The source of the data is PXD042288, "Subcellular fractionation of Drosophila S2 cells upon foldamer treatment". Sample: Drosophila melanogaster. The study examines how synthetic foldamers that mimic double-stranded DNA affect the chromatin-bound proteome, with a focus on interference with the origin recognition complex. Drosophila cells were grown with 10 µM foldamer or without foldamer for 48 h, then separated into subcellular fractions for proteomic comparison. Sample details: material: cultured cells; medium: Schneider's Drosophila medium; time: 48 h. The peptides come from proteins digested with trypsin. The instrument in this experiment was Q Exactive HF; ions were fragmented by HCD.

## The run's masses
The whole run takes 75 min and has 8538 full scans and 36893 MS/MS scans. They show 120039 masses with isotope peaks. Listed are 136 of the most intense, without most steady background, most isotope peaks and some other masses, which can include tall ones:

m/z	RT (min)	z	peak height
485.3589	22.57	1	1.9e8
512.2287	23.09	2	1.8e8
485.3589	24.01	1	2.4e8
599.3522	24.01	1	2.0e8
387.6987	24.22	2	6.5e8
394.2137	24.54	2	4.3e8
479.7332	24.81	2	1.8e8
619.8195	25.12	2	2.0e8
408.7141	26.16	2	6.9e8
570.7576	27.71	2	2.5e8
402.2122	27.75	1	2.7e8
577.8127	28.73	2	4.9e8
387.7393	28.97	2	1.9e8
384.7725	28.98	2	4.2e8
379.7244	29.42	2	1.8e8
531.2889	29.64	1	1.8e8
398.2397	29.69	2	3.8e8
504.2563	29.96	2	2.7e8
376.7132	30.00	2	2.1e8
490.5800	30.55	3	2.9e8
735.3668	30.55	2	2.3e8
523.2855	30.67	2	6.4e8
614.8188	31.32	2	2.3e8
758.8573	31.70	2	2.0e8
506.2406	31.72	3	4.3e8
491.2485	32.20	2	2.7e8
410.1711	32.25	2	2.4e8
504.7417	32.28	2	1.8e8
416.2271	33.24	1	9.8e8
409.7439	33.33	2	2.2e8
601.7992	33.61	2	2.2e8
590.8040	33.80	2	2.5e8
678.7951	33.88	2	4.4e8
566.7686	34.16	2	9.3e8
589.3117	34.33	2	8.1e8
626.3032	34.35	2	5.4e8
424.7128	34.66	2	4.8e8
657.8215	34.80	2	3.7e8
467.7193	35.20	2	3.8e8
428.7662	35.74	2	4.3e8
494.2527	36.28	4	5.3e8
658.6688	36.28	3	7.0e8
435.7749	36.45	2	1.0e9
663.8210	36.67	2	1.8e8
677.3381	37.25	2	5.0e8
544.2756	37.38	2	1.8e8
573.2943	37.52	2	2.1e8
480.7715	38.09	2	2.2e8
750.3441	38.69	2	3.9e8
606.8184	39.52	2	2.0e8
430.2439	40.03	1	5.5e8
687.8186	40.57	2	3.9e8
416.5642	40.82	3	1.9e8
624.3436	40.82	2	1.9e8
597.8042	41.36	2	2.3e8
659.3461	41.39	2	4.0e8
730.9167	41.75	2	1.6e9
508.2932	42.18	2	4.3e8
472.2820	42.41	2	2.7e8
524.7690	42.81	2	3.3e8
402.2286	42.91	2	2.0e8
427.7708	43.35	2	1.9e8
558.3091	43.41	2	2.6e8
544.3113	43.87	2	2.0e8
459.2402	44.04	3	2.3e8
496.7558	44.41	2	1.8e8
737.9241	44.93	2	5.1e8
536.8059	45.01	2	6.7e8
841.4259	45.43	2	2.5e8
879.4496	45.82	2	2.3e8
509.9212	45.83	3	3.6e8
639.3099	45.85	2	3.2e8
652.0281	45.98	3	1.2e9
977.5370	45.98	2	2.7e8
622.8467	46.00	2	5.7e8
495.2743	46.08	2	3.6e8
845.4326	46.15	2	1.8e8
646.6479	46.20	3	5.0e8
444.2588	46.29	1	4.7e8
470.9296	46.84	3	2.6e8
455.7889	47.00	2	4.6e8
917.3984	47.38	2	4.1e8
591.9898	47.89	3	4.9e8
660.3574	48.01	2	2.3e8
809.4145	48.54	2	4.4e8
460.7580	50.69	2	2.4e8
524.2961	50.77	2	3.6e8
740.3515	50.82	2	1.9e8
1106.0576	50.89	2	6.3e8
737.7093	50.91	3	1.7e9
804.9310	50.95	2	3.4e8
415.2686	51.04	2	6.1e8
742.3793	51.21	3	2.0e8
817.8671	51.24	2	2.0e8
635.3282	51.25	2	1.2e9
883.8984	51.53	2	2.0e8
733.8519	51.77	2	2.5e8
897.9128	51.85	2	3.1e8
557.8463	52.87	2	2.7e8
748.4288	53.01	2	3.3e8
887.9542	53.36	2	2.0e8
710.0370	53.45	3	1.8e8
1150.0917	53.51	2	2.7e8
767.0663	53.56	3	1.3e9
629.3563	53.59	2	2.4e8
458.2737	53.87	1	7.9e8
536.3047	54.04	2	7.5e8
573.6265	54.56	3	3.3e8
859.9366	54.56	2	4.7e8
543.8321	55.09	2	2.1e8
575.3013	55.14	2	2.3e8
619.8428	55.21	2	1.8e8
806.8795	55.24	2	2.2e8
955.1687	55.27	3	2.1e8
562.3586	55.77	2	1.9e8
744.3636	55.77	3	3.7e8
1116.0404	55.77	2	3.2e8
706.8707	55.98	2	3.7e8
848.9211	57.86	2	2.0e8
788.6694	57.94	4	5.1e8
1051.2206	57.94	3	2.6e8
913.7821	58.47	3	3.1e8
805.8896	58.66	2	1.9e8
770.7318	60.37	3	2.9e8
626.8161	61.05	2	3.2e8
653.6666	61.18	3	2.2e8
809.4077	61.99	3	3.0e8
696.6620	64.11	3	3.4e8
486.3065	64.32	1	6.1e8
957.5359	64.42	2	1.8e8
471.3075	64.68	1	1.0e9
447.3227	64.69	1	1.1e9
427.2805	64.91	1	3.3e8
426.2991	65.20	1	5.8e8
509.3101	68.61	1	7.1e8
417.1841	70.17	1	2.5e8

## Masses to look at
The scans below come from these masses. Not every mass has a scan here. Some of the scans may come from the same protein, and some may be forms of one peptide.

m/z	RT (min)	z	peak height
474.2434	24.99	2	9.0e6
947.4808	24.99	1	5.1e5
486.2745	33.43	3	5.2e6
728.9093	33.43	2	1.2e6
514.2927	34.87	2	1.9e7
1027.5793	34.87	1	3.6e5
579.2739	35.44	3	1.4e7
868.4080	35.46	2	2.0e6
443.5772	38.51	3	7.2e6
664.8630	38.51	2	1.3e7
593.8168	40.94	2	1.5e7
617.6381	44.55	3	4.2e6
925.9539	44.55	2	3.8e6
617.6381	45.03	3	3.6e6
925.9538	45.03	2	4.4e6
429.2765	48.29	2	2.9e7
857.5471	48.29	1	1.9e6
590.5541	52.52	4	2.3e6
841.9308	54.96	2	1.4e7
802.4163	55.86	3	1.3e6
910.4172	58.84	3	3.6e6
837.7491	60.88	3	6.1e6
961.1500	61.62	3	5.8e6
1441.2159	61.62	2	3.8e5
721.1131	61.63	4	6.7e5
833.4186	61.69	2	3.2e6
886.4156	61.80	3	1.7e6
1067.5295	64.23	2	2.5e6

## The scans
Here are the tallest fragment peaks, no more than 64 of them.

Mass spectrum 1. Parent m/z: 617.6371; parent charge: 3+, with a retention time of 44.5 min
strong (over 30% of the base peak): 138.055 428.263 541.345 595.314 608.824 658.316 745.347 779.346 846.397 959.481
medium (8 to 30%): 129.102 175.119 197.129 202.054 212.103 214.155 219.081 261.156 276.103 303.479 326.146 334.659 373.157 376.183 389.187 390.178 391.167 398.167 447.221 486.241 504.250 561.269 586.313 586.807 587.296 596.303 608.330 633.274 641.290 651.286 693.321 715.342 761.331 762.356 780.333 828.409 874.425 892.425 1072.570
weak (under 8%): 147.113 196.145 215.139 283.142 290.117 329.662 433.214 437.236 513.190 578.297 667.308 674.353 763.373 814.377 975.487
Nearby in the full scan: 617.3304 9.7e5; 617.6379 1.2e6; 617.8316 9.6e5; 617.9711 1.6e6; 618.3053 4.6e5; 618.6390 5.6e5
Annotation: {"y8": 846.397, "y6": 658.316, "y9": 959.481, "b7": 779.346, "y7": 745.347, "b6": 651.286, "b5-H2O": 486.241, "b5": 504.250, "internal PNAD": 398.167, "b8": 892.425, "y6-NH3": 641.290, "b2": 219.081, "internal IM(ox)Q": 389.187, "y2": 261.156, "b7-H2O": 761.331, "y4": 447.221, "internal M(ox)Q": 276.103, "internal TI-H2O": 197.129, "b6-H2O": 633.274, "y5": 561.269, "b7-CH4SO": 715.342, "y10": 1072.570, "b4-H2O": 373.157, "b4": 391.167, "y1-H2O": 129.102, "prec-CH4SO+++": 596.303, "internal PN": 212.103, "y3": 376.183, "b8-H2O": 874.425, "y1": 147.113, "y6++": 329.662, "internal M(ox)ATI": 433.214, "internal TI": 215.139, "internal PNA": 283.142, "b3": 290.117}
Peptide call: AM(ox)ATIM(ox)QIITSPNADNK (confident, 99%)

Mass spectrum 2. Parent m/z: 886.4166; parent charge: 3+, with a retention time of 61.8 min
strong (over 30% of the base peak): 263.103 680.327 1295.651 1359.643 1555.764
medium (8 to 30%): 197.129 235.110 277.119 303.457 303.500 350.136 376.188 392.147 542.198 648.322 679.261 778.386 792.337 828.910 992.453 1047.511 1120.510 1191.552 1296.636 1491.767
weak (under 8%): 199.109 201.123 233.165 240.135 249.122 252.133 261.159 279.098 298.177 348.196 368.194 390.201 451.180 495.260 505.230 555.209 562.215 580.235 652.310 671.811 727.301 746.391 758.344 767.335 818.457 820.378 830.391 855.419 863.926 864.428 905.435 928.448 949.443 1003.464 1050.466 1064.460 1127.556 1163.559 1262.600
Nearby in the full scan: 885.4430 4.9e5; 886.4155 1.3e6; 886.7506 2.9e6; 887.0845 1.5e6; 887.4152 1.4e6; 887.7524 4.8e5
Annotation: {"y12": 1359.643, "y12++": 680.327, "y14": 1555.764, "y12-CH4SO": 1295.651, "b2": 263.103, "y14++": 778.386, "b3": 376.188, "y5": 679.261, "y14-CH4SO": 1491.767, "y15++": 828.910, "y10": 1191.552, "y8": 992.453, "internal FED": 392.147, "y4": 542.198, "y9": 1120.510, "internal FE": 277.119, "y12-CH4SO++": 648.322, "internal DYA": 350.136, "y6": 792.337, "a2": 235.110, "internal PV": 197.129, "internal TPV": 298.177, "y11": 1262.600, "y7": 905.435, "internal DYAT": 451.180, "internal DIFE": 505.230, "y14-CH4SO++": 746.391, "y10-CH4SO": 1127.556, "b6": 767.335, "internal PAAQ": 368.194, "y16++": 864.428, "internal IF": 261.159, "internal IF-CO": 233.165, "internal FE-CO": 249.122, "y12-NH3++": 671.811, "internal TP": 199.109, "internal DY": 279.098, "a3": 348.196, "y16-H2O++": 855.419, "y18++": 1003.464, "internal PAA": 240.135, "internal SL": 201.123, "b5": 652.310, "internal IFE": 390.201, "internal FEDY": 555.209}
Peptide call: FDIFEDYATPVPAAQSLLHSM[+15.9949]C[+58.0055]K (fairly confident, 90%)

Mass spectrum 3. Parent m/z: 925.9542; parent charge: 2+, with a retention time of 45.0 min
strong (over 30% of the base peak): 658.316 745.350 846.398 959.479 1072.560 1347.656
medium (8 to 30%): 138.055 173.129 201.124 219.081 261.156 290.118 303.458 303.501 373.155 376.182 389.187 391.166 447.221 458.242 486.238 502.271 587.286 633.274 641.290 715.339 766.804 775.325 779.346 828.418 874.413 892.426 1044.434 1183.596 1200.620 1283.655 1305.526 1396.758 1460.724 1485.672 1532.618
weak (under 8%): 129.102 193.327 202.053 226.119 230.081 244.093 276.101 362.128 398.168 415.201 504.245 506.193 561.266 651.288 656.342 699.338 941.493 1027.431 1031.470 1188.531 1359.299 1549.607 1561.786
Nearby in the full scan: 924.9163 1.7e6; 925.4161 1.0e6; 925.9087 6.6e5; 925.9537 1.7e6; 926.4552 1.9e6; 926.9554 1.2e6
The same neutral mass as scan 1, at another charge and at about the same time. The peaks in common include that scan's y3, y4, y5, y6, y7, y8, y9 and y10.
Annotation: {"y9": 959.479, "y6": 658.316, "y8": 846.398, "y7": 745.350, "y12": 1347.656, "y10": 1072.560, "y11": 1200.620, "y12-CH4SO": 1283.655, "b2": 219.081, "b4-H2O": 373.155, "b5-H2O": 486.238, "b4": 391.166, "y11-NH3": 1183.596, "b3": 290.118, "y6-NH3": 641.290, "y2": 261.156, "y13": 1460.724, "internal IM(ox)Q": 389.187, "b8-H2O": 874.413, "b8": 892.426, "y3": 376.182, "internal IM(ox)QI": 502.271, "b7": 779.346, "y4": 447.221, "b6-H2O": 633.274, "b6-CH4SO": 587.286, "y5": 561.266, "b5": 504.245, "y1-H2O": 129.102, "internal PNAD": 398.168, "b3-CH4SO": 226.119, "y14": 1561.786, "b6": 651.288, "internal M(ox)Q": 276.101}
Peptide call: AM(ox)ATIM(ox)QIITSPNADNK (confident, 99%)

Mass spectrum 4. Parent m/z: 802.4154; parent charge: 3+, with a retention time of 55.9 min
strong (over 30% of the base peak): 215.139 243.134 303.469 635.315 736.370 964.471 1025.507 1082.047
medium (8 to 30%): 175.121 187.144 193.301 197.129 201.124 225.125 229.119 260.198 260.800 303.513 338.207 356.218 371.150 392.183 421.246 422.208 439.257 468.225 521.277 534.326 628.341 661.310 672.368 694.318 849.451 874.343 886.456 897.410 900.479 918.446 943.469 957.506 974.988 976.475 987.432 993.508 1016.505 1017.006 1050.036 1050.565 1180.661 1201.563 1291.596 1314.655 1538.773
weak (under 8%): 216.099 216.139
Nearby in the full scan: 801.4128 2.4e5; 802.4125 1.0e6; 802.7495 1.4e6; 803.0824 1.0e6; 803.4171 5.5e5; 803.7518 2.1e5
Annotation: {"a2": 215.139, "y17++": 1025.507, "b2": 243.134, "y6": 736.370, "y8": 964.471, "y5": 635.315, "y18++": 1082.047, "y3": 422.208, "y7": 849.451, "b4-H2O": 439.257, "y4": 521.277, "internal DL-CO": 201.124, "y15++": 918.446, "y17-NH3++": 1017.006, "b13-H2O": 1538.773, "y8-CH4SO": 900.479, "internal DL": 229.119, "b3": 356.218, "y16++": 974.988, "b2-H2O": 225.125, "b10-H2O": 1180.661, "y6-CH4SO": 672.368, "y17-CH4SO++": 993.508, "y17-H2O++": 1016.505, "b3-H2O": 338.207, "internal TN": 216.099}
Peptide call: ELLTIIRETENEDLTNVM(ox)QK (confident, 99%)

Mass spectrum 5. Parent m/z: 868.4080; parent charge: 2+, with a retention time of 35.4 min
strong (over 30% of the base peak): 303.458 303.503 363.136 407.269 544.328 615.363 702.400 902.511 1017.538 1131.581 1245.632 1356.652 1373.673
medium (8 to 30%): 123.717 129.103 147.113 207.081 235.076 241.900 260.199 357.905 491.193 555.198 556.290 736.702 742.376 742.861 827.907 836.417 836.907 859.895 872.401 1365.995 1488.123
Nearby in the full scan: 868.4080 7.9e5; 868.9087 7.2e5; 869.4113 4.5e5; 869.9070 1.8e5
Annotation: {"y11": 1245.632, "y8": 902.511, "y10": 1131.581, "y6": 702.400, "y4": 544.328, "y3": 407.269, "b3": 363.136, "y9": 1017.538, "y12": 1373.673, "y12-NH3": 1356.652, "y5": 615.363, "prec-CH4SO++": 836.417, "y13-H2O++": 742.376, "y1": 147.113, "b4": 491.193, "prec-NH3++": 859.895, "y2": 260.199, "a2": 207.081, "y13-NH3++": 742.861, "y1-H2O": 129.103, "b2": 235.076}
Peptide call: M(ox)SQQNNDSISAHFIK (confident, 99%)

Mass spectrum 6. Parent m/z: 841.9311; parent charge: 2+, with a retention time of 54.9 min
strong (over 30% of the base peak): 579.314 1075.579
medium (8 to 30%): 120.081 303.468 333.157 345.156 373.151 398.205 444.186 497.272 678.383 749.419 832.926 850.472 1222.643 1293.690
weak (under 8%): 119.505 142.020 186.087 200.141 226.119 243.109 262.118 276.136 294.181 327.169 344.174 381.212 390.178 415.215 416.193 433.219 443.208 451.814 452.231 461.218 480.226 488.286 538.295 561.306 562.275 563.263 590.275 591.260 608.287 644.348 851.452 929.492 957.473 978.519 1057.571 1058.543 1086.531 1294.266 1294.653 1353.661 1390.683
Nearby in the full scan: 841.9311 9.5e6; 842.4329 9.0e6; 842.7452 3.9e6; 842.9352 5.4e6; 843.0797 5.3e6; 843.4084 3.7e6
Annotation: {"y10": 1075.579, "y5": 579.314, "b4-NH3": 373.151, "b5-NH3": 444.186, "y11": 1222.643, "Imm-F": 120.081, "y8": 850.472, "internal PQTA": 398.205, "y12": 1293.690, "prec-H2O++": 832.926, "y6": 678.383, "internal PQTAV": 497.272, "internal GGFA": 333.157, "y7": 749.419, "y10++": 538.295, "b6-H2O": 590.275, "b3": 243.109, "y5-H2O": 561.306, "internal GGF": 262.118, "b11-H2O": 1086.531, "b5": 461.218, "y9": 978.519, "y3": 381.212, "b6": 608.287, "b4": 390.178, "b5-H2O": 443.208, "internal GFA": 276.136, "internal PQT": 327.169, "b6-NH3": 591.260, "y2": 294.181, "y10-H2O": 1057.571, "internal PQ": 226.119, "y10-NH3": 1058.543, "b2": 186.087, "a5": 433.219}
Peptide call: QGGFAFPQTAVPTSFK (confident, 99%)

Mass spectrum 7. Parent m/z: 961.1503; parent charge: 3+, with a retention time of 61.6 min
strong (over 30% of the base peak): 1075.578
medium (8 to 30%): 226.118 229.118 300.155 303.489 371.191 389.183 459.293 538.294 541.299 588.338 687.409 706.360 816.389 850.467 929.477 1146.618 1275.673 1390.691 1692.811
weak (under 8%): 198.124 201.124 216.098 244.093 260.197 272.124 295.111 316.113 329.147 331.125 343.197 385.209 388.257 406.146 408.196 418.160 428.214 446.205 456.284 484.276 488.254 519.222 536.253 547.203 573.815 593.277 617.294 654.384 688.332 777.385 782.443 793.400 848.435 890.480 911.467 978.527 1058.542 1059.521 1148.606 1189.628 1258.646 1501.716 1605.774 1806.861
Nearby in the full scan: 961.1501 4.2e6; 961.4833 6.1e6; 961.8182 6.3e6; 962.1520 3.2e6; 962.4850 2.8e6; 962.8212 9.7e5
Annotation: {"y9": 1075.578, "y7": 850.467, "y9++": 538.294, "y5": 588.338, "b4": 371.191, "y10": 1146.618, "internal PQ": 226.118, "b3": 300.155, "y6": 687.409, "b9": 929.477, "y4": 459.293, "y15": 1692.811, "y12": 1390.691, "b2": 229.118, "b6": 541.299, "y11": 1275.673, "internal LQM(ox)": 389.183, "y8": 978.527, "b5": 484.276, "b11": 1189.628, "internal SSQD": 418.160, "b7": 654.384, "internal PQYV": 488.254, "y14": 1605.774, "internal PQYVEA": 688.332, "b8": 782.443, "internal PQYVE": 617.294, "internal DEA": 316.113, "a2": 201.124, "b10-H2O": 1058.542, "a5": 456.284, "y2": 260.197, "internal SQD": 331.125, "internal EAAI": 385.209, "internal VEAQ": 428.214, "y3": 388.257, "b12-H2O": 1258.646, "internal M(ox)F": 295.111, "internal M(ox)FI": 408.196, "internal SQ": 216.098, "internal EAA": 272.124, "y13-NH3": 1501.716, "internal LQM(ox)F": 536.253, "internal QD": 244.093, "internal GLQM(ox)": 446.205, "a4": 343.197, "b17": 1806.861, "b10-NH3": 1059.521, "b9-H2O": 911.467, "y10++": 573.815, "internal PQ-CO": 198.124, "internal EAQ": 329.147}
Peptide call: VEAAIGLQM(ox)FISSQDEAPQYVEAQIK (confident, 99%)

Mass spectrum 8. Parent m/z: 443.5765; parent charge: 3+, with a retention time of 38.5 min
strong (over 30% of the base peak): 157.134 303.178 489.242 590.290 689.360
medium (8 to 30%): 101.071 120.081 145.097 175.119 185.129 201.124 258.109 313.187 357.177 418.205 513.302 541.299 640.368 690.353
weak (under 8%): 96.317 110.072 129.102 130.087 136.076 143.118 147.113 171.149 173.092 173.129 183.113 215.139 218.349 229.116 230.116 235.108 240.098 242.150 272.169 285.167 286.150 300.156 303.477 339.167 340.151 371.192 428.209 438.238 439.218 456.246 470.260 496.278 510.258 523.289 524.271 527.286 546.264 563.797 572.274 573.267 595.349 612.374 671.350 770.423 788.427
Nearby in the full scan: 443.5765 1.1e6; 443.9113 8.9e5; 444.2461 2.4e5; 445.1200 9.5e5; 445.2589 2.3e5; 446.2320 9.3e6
Annotation: {"y2": 303.178, "y5": 590.290, "y4": 489.242, "y6": 689.360, "a2": 157.134, "b5": 541.299, "y3": 418.205, "internal QE": 258.109, "internal QEV": 357.177, "b6": 640.368, "internal VT": 201.124, "b2": 185.129, "b3": 313.187, "y1": 175.119, "a5": 513.302, "internal TA-CO": 145.097, "Imm-Q": 101.071, "y7": 788.427, "y2-NH3": 286.150, "y6-H2O": 671.350, "internal TA": 173.092, "internal LQE": 371.192, "internal LQ": 242.150, "internal QEV-H2O": 339.167, "internal VT-CO": 173.129, "b5-H2O": 523.289, "y5-H2O": 572.274, "internal VT-H2O": 183.113, "internal QEVV": 456.246, "internal QE-H2O": 240.098, "y10-H2O++": 563.797, "a6": 612.374, "y7-H2O": 770.423, "y2-H2O": 285.167, "b5-NH3": 524.271, "y5-NH3": 573.267, "internal QE-CO": 230.116, "internal LQEV": 470.260}
Peptide call: ALQEVVVTADQR (confident, 99%)

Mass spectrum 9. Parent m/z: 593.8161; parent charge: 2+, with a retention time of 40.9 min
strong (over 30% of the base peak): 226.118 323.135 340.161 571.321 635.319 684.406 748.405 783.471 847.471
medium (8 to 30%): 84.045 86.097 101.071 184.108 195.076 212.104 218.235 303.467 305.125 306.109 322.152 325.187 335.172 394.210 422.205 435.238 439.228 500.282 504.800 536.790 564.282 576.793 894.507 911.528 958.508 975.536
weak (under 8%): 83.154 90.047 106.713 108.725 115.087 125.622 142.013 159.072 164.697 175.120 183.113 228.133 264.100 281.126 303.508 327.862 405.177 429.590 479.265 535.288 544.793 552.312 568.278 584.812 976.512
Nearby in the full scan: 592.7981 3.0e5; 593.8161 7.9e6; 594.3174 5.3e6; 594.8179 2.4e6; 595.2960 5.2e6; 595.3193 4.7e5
Annotation: {"y6": 748.405, "y6-CH4SO": 684.406, "y7": 847.471, "y5": 635.319, "y7-CH4SO": 783.471, "b3": 340.161, "b3-NH3": 323.135, "y5-CH4SO": 571.321, "internal PQ": 226.118, "Imm-Q": 101.071, "y4": 564.282, "y8": 975.536, "b4": 439.228, "y9++": 536.790, "internal PQV": 325.187, "b4-NH3": 422.205, "y2": 322.152, "y8-CH4SO": 911.528, "y3": 435.238, "b2-NH3": 195.076, "y2-NH3": 305.125, "y4-CH4SO": 500.282, "b2": 212.104, "Imm-E-H2O": 84.045, "y8-NH3": 958.508, "Imm-L/I": 86.097, "a2": 184.108, "y1": 175.120, "b5-NH3": 535.288, "y8-H2O++": 479.265, "prec-H2O++": 584.812, "internal QV": 228.133, "b5": 552.312}
Peptide call: NPQVLAEIM(ox)R (confident, 99%)

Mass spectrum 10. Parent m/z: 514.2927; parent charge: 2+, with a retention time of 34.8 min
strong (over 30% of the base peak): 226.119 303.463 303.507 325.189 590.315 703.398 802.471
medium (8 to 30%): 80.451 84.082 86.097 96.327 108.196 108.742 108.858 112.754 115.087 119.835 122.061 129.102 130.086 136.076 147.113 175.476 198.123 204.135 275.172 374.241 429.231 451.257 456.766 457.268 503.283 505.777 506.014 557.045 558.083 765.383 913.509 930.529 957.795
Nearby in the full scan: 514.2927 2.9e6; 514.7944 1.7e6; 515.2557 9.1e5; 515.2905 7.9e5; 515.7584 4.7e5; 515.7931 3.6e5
Annotation: {"b2": 226.119, "y8": 802.471, "y7": 703.398, "b3": 325.189, "y6": 590.315, "Imm-L/I": 86.097, "y3": 275.172, "y2": 204.135, "y1-H2O": 129.102, "a2": 198.123, "y4": 374.241, "y9": 930.529, "y5": 503.283, "prec-NH3++": 505.777, "y1": 147.113, "Imm-K-NH3": 84.082, "y9-NH3": 913.509, "y9-H2O++": 456.766, "y1-NH3": 130.086}
Peptide call: PQVLSEVAGK (confident, 99%)

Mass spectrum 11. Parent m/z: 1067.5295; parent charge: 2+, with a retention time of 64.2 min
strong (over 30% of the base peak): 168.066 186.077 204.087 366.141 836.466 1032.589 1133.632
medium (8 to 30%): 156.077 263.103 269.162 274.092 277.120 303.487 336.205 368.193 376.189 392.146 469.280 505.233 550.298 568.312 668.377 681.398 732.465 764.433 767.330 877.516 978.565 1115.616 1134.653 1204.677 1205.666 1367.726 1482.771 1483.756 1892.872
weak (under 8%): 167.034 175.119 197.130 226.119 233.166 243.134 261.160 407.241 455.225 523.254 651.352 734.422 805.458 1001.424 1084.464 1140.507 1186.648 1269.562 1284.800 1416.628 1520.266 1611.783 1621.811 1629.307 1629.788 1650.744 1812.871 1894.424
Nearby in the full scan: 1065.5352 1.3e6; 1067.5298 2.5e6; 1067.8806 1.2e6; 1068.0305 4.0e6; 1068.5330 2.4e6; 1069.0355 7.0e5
Compared with scan 2, this peptide measures about 523.18 Da lighter. Recurring here: that scan's b2, b3 and b6. Moved by the same mass: that scan's y5 to 156.077 (y1 here), y8 to 469.280 (y4 here), y10 to 668.377 (y6 here), y12 to 836.466 (y8 here), y14 to 1032.589 (y10 here).
Annotation: {"y10": 1032.589, "y8": 836.466, "y11": 1133.632, "b3": 376.189, "y12": 1204.677, "internal FED": 392.146, "internal PAAQ": 368.193, "y14": 1482.771, "y13": 1367.726, "b2": 263.103, "y1": 156.077, "internal DIFE": 505.233, "internal PAAQSL": 568.312, "b6": 767.330, "y6": 668.377, "y4": 469.280, "y2": 269.162, "y11-H2O": 1115.616, "y15": 1611.783, "y12-H2O": 1186.648, "y6-NH3": 651.352, "b9-H2O": 1084.464, "b8": 1001.424, "internal PAAQS": 455.225, "b4": 523.254}
Peptide call: FDIFEDYATPVPAAQSLLH (confident, 99%)

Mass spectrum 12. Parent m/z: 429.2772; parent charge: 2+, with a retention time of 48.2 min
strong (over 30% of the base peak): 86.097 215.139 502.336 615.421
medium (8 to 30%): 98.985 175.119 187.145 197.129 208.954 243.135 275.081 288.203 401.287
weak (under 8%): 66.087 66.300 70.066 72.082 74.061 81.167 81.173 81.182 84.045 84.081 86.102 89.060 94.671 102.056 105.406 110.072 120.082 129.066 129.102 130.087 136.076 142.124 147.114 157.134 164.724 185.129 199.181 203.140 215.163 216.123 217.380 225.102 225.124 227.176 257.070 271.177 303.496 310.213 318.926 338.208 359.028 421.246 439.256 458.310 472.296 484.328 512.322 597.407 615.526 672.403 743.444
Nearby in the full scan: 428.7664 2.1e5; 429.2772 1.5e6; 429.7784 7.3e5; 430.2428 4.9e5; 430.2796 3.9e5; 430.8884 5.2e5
Annotation: {"Imm-L/I": 86.097, "y4": 502.336, "a2": 215.139, "y5": 615.421, "y3": 401.287, "y2": 288.203, "y1": 175.119, "b2": 243.135, "internal LL-CO": 199.181, "b2-H2O": 225.124, "b4-H2O": 439.256, "y2-NH3": 271.177, "internal LL": 227.176, "a1": 102.056, "Imm-T": 74.061, "b3-H2O": 338.208, "y5-H2O": 597.407, "Imm-E-H2O": 84.045, "y4-H2O": 484.328}
Peptide call: ELLTIIR (fairly confident, 90%) / ELLTILR (doubtful, 5%)

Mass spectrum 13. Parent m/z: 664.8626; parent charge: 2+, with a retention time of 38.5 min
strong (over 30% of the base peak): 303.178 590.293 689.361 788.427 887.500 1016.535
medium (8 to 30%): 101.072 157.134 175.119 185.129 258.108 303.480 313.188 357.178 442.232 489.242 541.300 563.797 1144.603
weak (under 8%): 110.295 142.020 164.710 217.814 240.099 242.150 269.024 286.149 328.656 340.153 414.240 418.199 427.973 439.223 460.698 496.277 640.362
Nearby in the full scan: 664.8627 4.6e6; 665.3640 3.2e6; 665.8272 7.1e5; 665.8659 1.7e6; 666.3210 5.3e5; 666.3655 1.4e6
Same neutral mass as scan 8, at another charge and at about the same time. The peaks in common include scan 8's b6, y1, y2, y3, y4, y5, y6 and y7.
Annotation: {"y7": 788.427, "y6": 689.361, "y9": 1016.535, "y2": 303.178, "y8": 887.500, "y5": 590.293, "b4": 442.232, "b3": 313.188, "Imm-Q": 101.072, "internal QE": 258.108, "a2": 157.134, "y10-H2O++": 563.797, "b2": 185.129, "b5": 541.300, "y10": 1144.603, "y4": 489.242, "internal QEV": 357.178, "y1": 175.119, "internal QE-H2O": 240.099, "internal LQ": 242.150, "y3": 418.199, "b6": 640.362, "y2-NH3": 286.149}
Peptide call: ALQEVVVTADQR (confident, 99%)

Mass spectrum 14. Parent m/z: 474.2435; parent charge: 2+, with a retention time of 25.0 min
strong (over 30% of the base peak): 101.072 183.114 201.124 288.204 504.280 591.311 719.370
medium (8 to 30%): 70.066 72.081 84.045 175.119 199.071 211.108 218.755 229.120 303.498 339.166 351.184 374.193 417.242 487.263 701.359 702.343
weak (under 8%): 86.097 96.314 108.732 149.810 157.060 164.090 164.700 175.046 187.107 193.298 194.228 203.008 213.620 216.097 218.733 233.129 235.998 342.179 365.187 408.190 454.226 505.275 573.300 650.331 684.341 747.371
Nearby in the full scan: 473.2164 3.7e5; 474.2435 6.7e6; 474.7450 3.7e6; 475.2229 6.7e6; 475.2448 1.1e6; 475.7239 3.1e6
Annotation: {"y5": 591.311, "y6": 719.370, "a2": 201.124, "Imm-Q": 101.072, "y4": 504.280, "y2": 288.204, "y6-NH3": 702.343, "b2-H2O": 211.108, "y6-H2O++": 351.184, "Imm-E-H2O": 84.045, "y6-H2O": 701.359, "Imm-V": 72.081, "b3-H2O": 339.166, "y1": 175.119, "y3": 417.242, "b2": 229.120, "Imm-L/I": 86.097, "internal QS": 216.097, "y5-H2O": 573.300}
Peptide call: EVQSSELR (confident, 99%)

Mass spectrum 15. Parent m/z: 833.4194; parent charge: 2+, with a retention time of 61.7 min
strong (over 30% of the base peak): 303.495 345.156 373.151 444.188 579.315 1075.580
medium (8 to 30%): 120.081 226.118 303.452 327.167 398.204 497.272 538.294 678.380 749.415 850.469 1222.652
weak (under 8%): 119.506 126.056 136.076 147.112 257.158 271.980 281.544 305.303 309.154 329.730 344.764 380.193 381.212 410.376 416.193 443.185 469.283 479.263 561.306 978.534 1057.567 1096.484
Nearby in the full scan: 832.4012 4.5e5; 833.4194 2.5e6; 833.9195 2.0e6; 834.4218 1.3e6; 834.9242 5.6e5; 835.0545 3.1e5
Compared with scan 6, this peptide measures about 17.02 Da lighter. The peaks in common include that scan's y5, y6, y7, y8, y9, y10, y10++ and y11. Moved by the same mass: scan 6's b4 to 373.151, b5 to 444.188.
Annotation: {"b4": 373.151, "y10": 1075.580, "y5": 579.315, "b5": 444.188, "a4": 345.156, "Imm-F": 120.081, "y8": 850.469, "internal PQTAV": 497.272, "y10++": 538.294, "internal PQTA": 398.204, "y7": 749.415, "y11": 1222.652, "internal PQ": 226.118, "internal PQT": 327.167, "y6": 678.380, "y9": 978.534, "y5-H2O": 561.306, "a5": 416.193, "y10-H2O": 1057.567, "y1": 147.112, "y3": 381.212, "internal PQT-H2O": 309.154}
Peptide call: (pyro)-QGGFAFPQTAVPTSFK (confident, 99%)

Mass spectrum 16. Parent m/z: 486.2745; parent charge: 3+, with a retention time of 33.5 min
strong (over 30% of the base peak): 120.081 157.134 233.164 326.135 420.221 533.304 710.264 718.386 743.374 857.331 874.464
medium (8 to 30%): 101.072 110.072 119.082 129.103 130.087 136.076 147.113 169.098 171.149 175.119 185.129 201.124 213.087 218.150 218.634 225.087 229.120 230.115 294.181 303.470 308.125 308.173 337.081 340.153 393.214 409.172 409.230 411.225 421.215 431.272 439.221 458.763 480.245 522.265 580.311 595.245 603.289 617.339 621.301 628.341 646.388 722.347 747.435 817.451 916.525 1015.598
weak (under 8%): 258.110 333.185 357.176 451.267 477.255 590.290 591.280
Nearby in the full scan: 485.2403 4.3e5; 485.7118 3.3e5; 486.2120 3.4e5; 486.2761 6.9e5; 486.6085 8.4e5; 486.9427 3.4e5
Compared with scan 13, this peptide measures about 128.09 Da heavier. Shared peaks include that scan's b2. Shifted by that mass: that scan's y2 to 431.272 (y3 here), y4 to 617.339 (y5 here), y5 to 718.386 (y6 here), y6 to 817.451 (y7 here), y7 to 916.525 (y8 here).
Annotation: {"a2": 157.134, "y6": 718.386, "y7": 817.451, "y3": 431.272, "y1": 147.113, "y1-H2O": 129.103, "y11-NH3++": 628.341, "y5": 617.339, "Imm-Q": 101.072, "y8": 916.525, "y9": 1015.598, "b2": 185.129, "y1-NH3": 130.087, "y7++": 409.230, "y8++": 458.763}
Peptide call: ALQEVVVTADQRK (confident, 99%)

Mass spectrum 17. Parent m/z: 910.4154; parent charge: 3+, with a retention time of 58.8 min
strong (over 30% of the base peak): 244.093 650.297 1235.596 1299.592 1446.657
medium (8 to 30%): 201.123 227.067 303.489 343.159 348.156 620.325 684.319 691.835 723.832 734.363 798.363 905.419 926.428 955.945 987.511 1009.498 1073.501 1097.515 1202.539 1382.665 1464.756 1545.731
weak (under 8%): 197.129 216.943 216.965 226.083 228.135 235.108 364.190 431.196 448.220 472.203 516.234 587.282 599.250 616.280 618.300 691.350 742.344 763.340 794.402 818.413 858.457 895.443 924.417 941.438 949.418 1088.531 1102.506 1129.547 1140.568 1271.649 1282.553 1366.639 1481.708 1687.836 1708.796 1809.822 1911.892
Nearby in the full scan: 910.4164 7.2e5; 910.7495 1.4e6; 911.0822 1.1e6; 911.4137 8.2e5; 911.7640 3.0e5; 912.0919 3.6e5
Annotation: {"b2": 244.093, "y11": 1299.592, "y11-CH4SO": 1235.596, "y12": 1446.657, "y11++": 650.297, "y12-CH4SO": 1382.665, "y6": 684.319, "b3": 343.159, "y12++": 723.832, "y13": 1545.731, "y7": 798.363, "y6-CH4SO": 620.325, "b2-NH3": 227.067, "y15++": 905.419, "y8": 926.428, "y16++": 955.945, "y10": 1202.539, "internal SM(ox)L": 348.156, "y12-CH4SO++": 691.835, "y7-CH4SO": 734.363, "y9-CH4SO": 1009.498, "y9": 1073.501, "b2-H2O": 226.083, "b4": 472.203, "y15": 1809.822, "y11-NH3": 1282.553, "y11-CH4SO++": 618.300, "y5": 587.282, "y14": 1708.796, "internal QV": 228.135, "y4": 516.234}
Peptide call: DQVESM(ox)LTTYVFPEFQNPAGHM(ox)R (confident, 99%)

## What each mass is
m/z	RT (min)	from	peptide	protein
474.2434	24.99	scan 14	EVQSSELR	msk
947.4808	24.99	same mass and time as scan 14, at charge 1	EVQSSELR	msk
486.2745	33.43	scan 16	ALQEVVVTADQRK	msk
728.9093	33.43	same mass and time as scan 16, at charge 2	ALQEVVVTADQRK	msk
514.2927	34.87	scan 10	PQVLSEVAGK	msk
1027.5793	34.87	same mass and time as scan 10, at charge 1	PQVLSEVAGK	msk
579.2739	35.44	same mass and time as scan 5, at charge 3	M(ox)SQQNNDSISAHFIK	msk
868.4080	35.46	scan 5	M(ox)SQQNNDSISAHFIK	msk
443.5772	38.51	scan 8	ALQEVVVTADQR	msk
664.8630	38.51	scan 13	ALQEVVVTADQR	msk
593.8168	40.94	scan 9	NPQVLAEIM(ox)R	msk
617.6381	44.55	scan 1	AM(ox)ATIM(ox)QIITSPNADNK	msk
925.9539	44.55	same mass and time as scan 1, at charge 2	AM(ox)ATIM(ox)QIITSPNADNK	msk
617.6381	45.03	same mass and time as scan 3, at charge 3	AM(ox)ATIM(ox)QIITSPNADNK	msk
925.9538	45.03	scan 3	AM(ox)ATIM(ox)QIITSPNADNK	msk
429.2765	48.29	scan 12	ELLTIIR	msk
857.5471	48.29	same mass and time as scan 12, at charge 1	ELLTIIR	msk
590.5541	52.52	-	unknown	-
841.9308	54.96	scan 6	QGGFAFPQTAVPTSFK	msk
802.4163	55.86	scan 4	ELLTIIRETENEDLTNVM(ox)QK	msk
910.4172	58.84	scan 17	DQVESM(ox)LTTYVFPEFQNPAGHM(ox)R	msk
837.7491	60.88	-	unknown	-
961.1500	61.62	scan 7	VEAAIGLQM(ox)FISSQDEAPQYVEAQIK	msk
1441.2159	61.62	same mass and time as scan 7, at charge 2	VEAAIGLQM(ox)FISSQDEAPQYVEAQIK	msk
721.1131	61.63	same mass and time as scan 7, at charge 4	VEAAIGLQM(ox)FISSQDEAPQYVEAQIK	msk
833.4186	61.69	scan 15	(pyro)-QGGFAFPQTAVPTSFK	msk
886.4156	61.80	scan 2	FDIFEDYATPVPAAQSLLHSM[+15.9949]C[+58.0055]K	msk
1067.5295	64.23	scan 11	FDIFEDYATPVPAAQSLLH	msk

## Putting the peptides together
- Scans 1, 2, 3, 4, 5, 6, 7, 8, 9, 10, 11, 12, 13, 14, 15, 16 and 17: 14 peptides of GH01576p (msk, Q86NK4). These scans cover residues 382-404, 413-429, 453-475, 492-501, 517-542, 547-566, 770-777, 802-816, 849-858, 1008-1020 and 1031-1046 of its 1049 residues.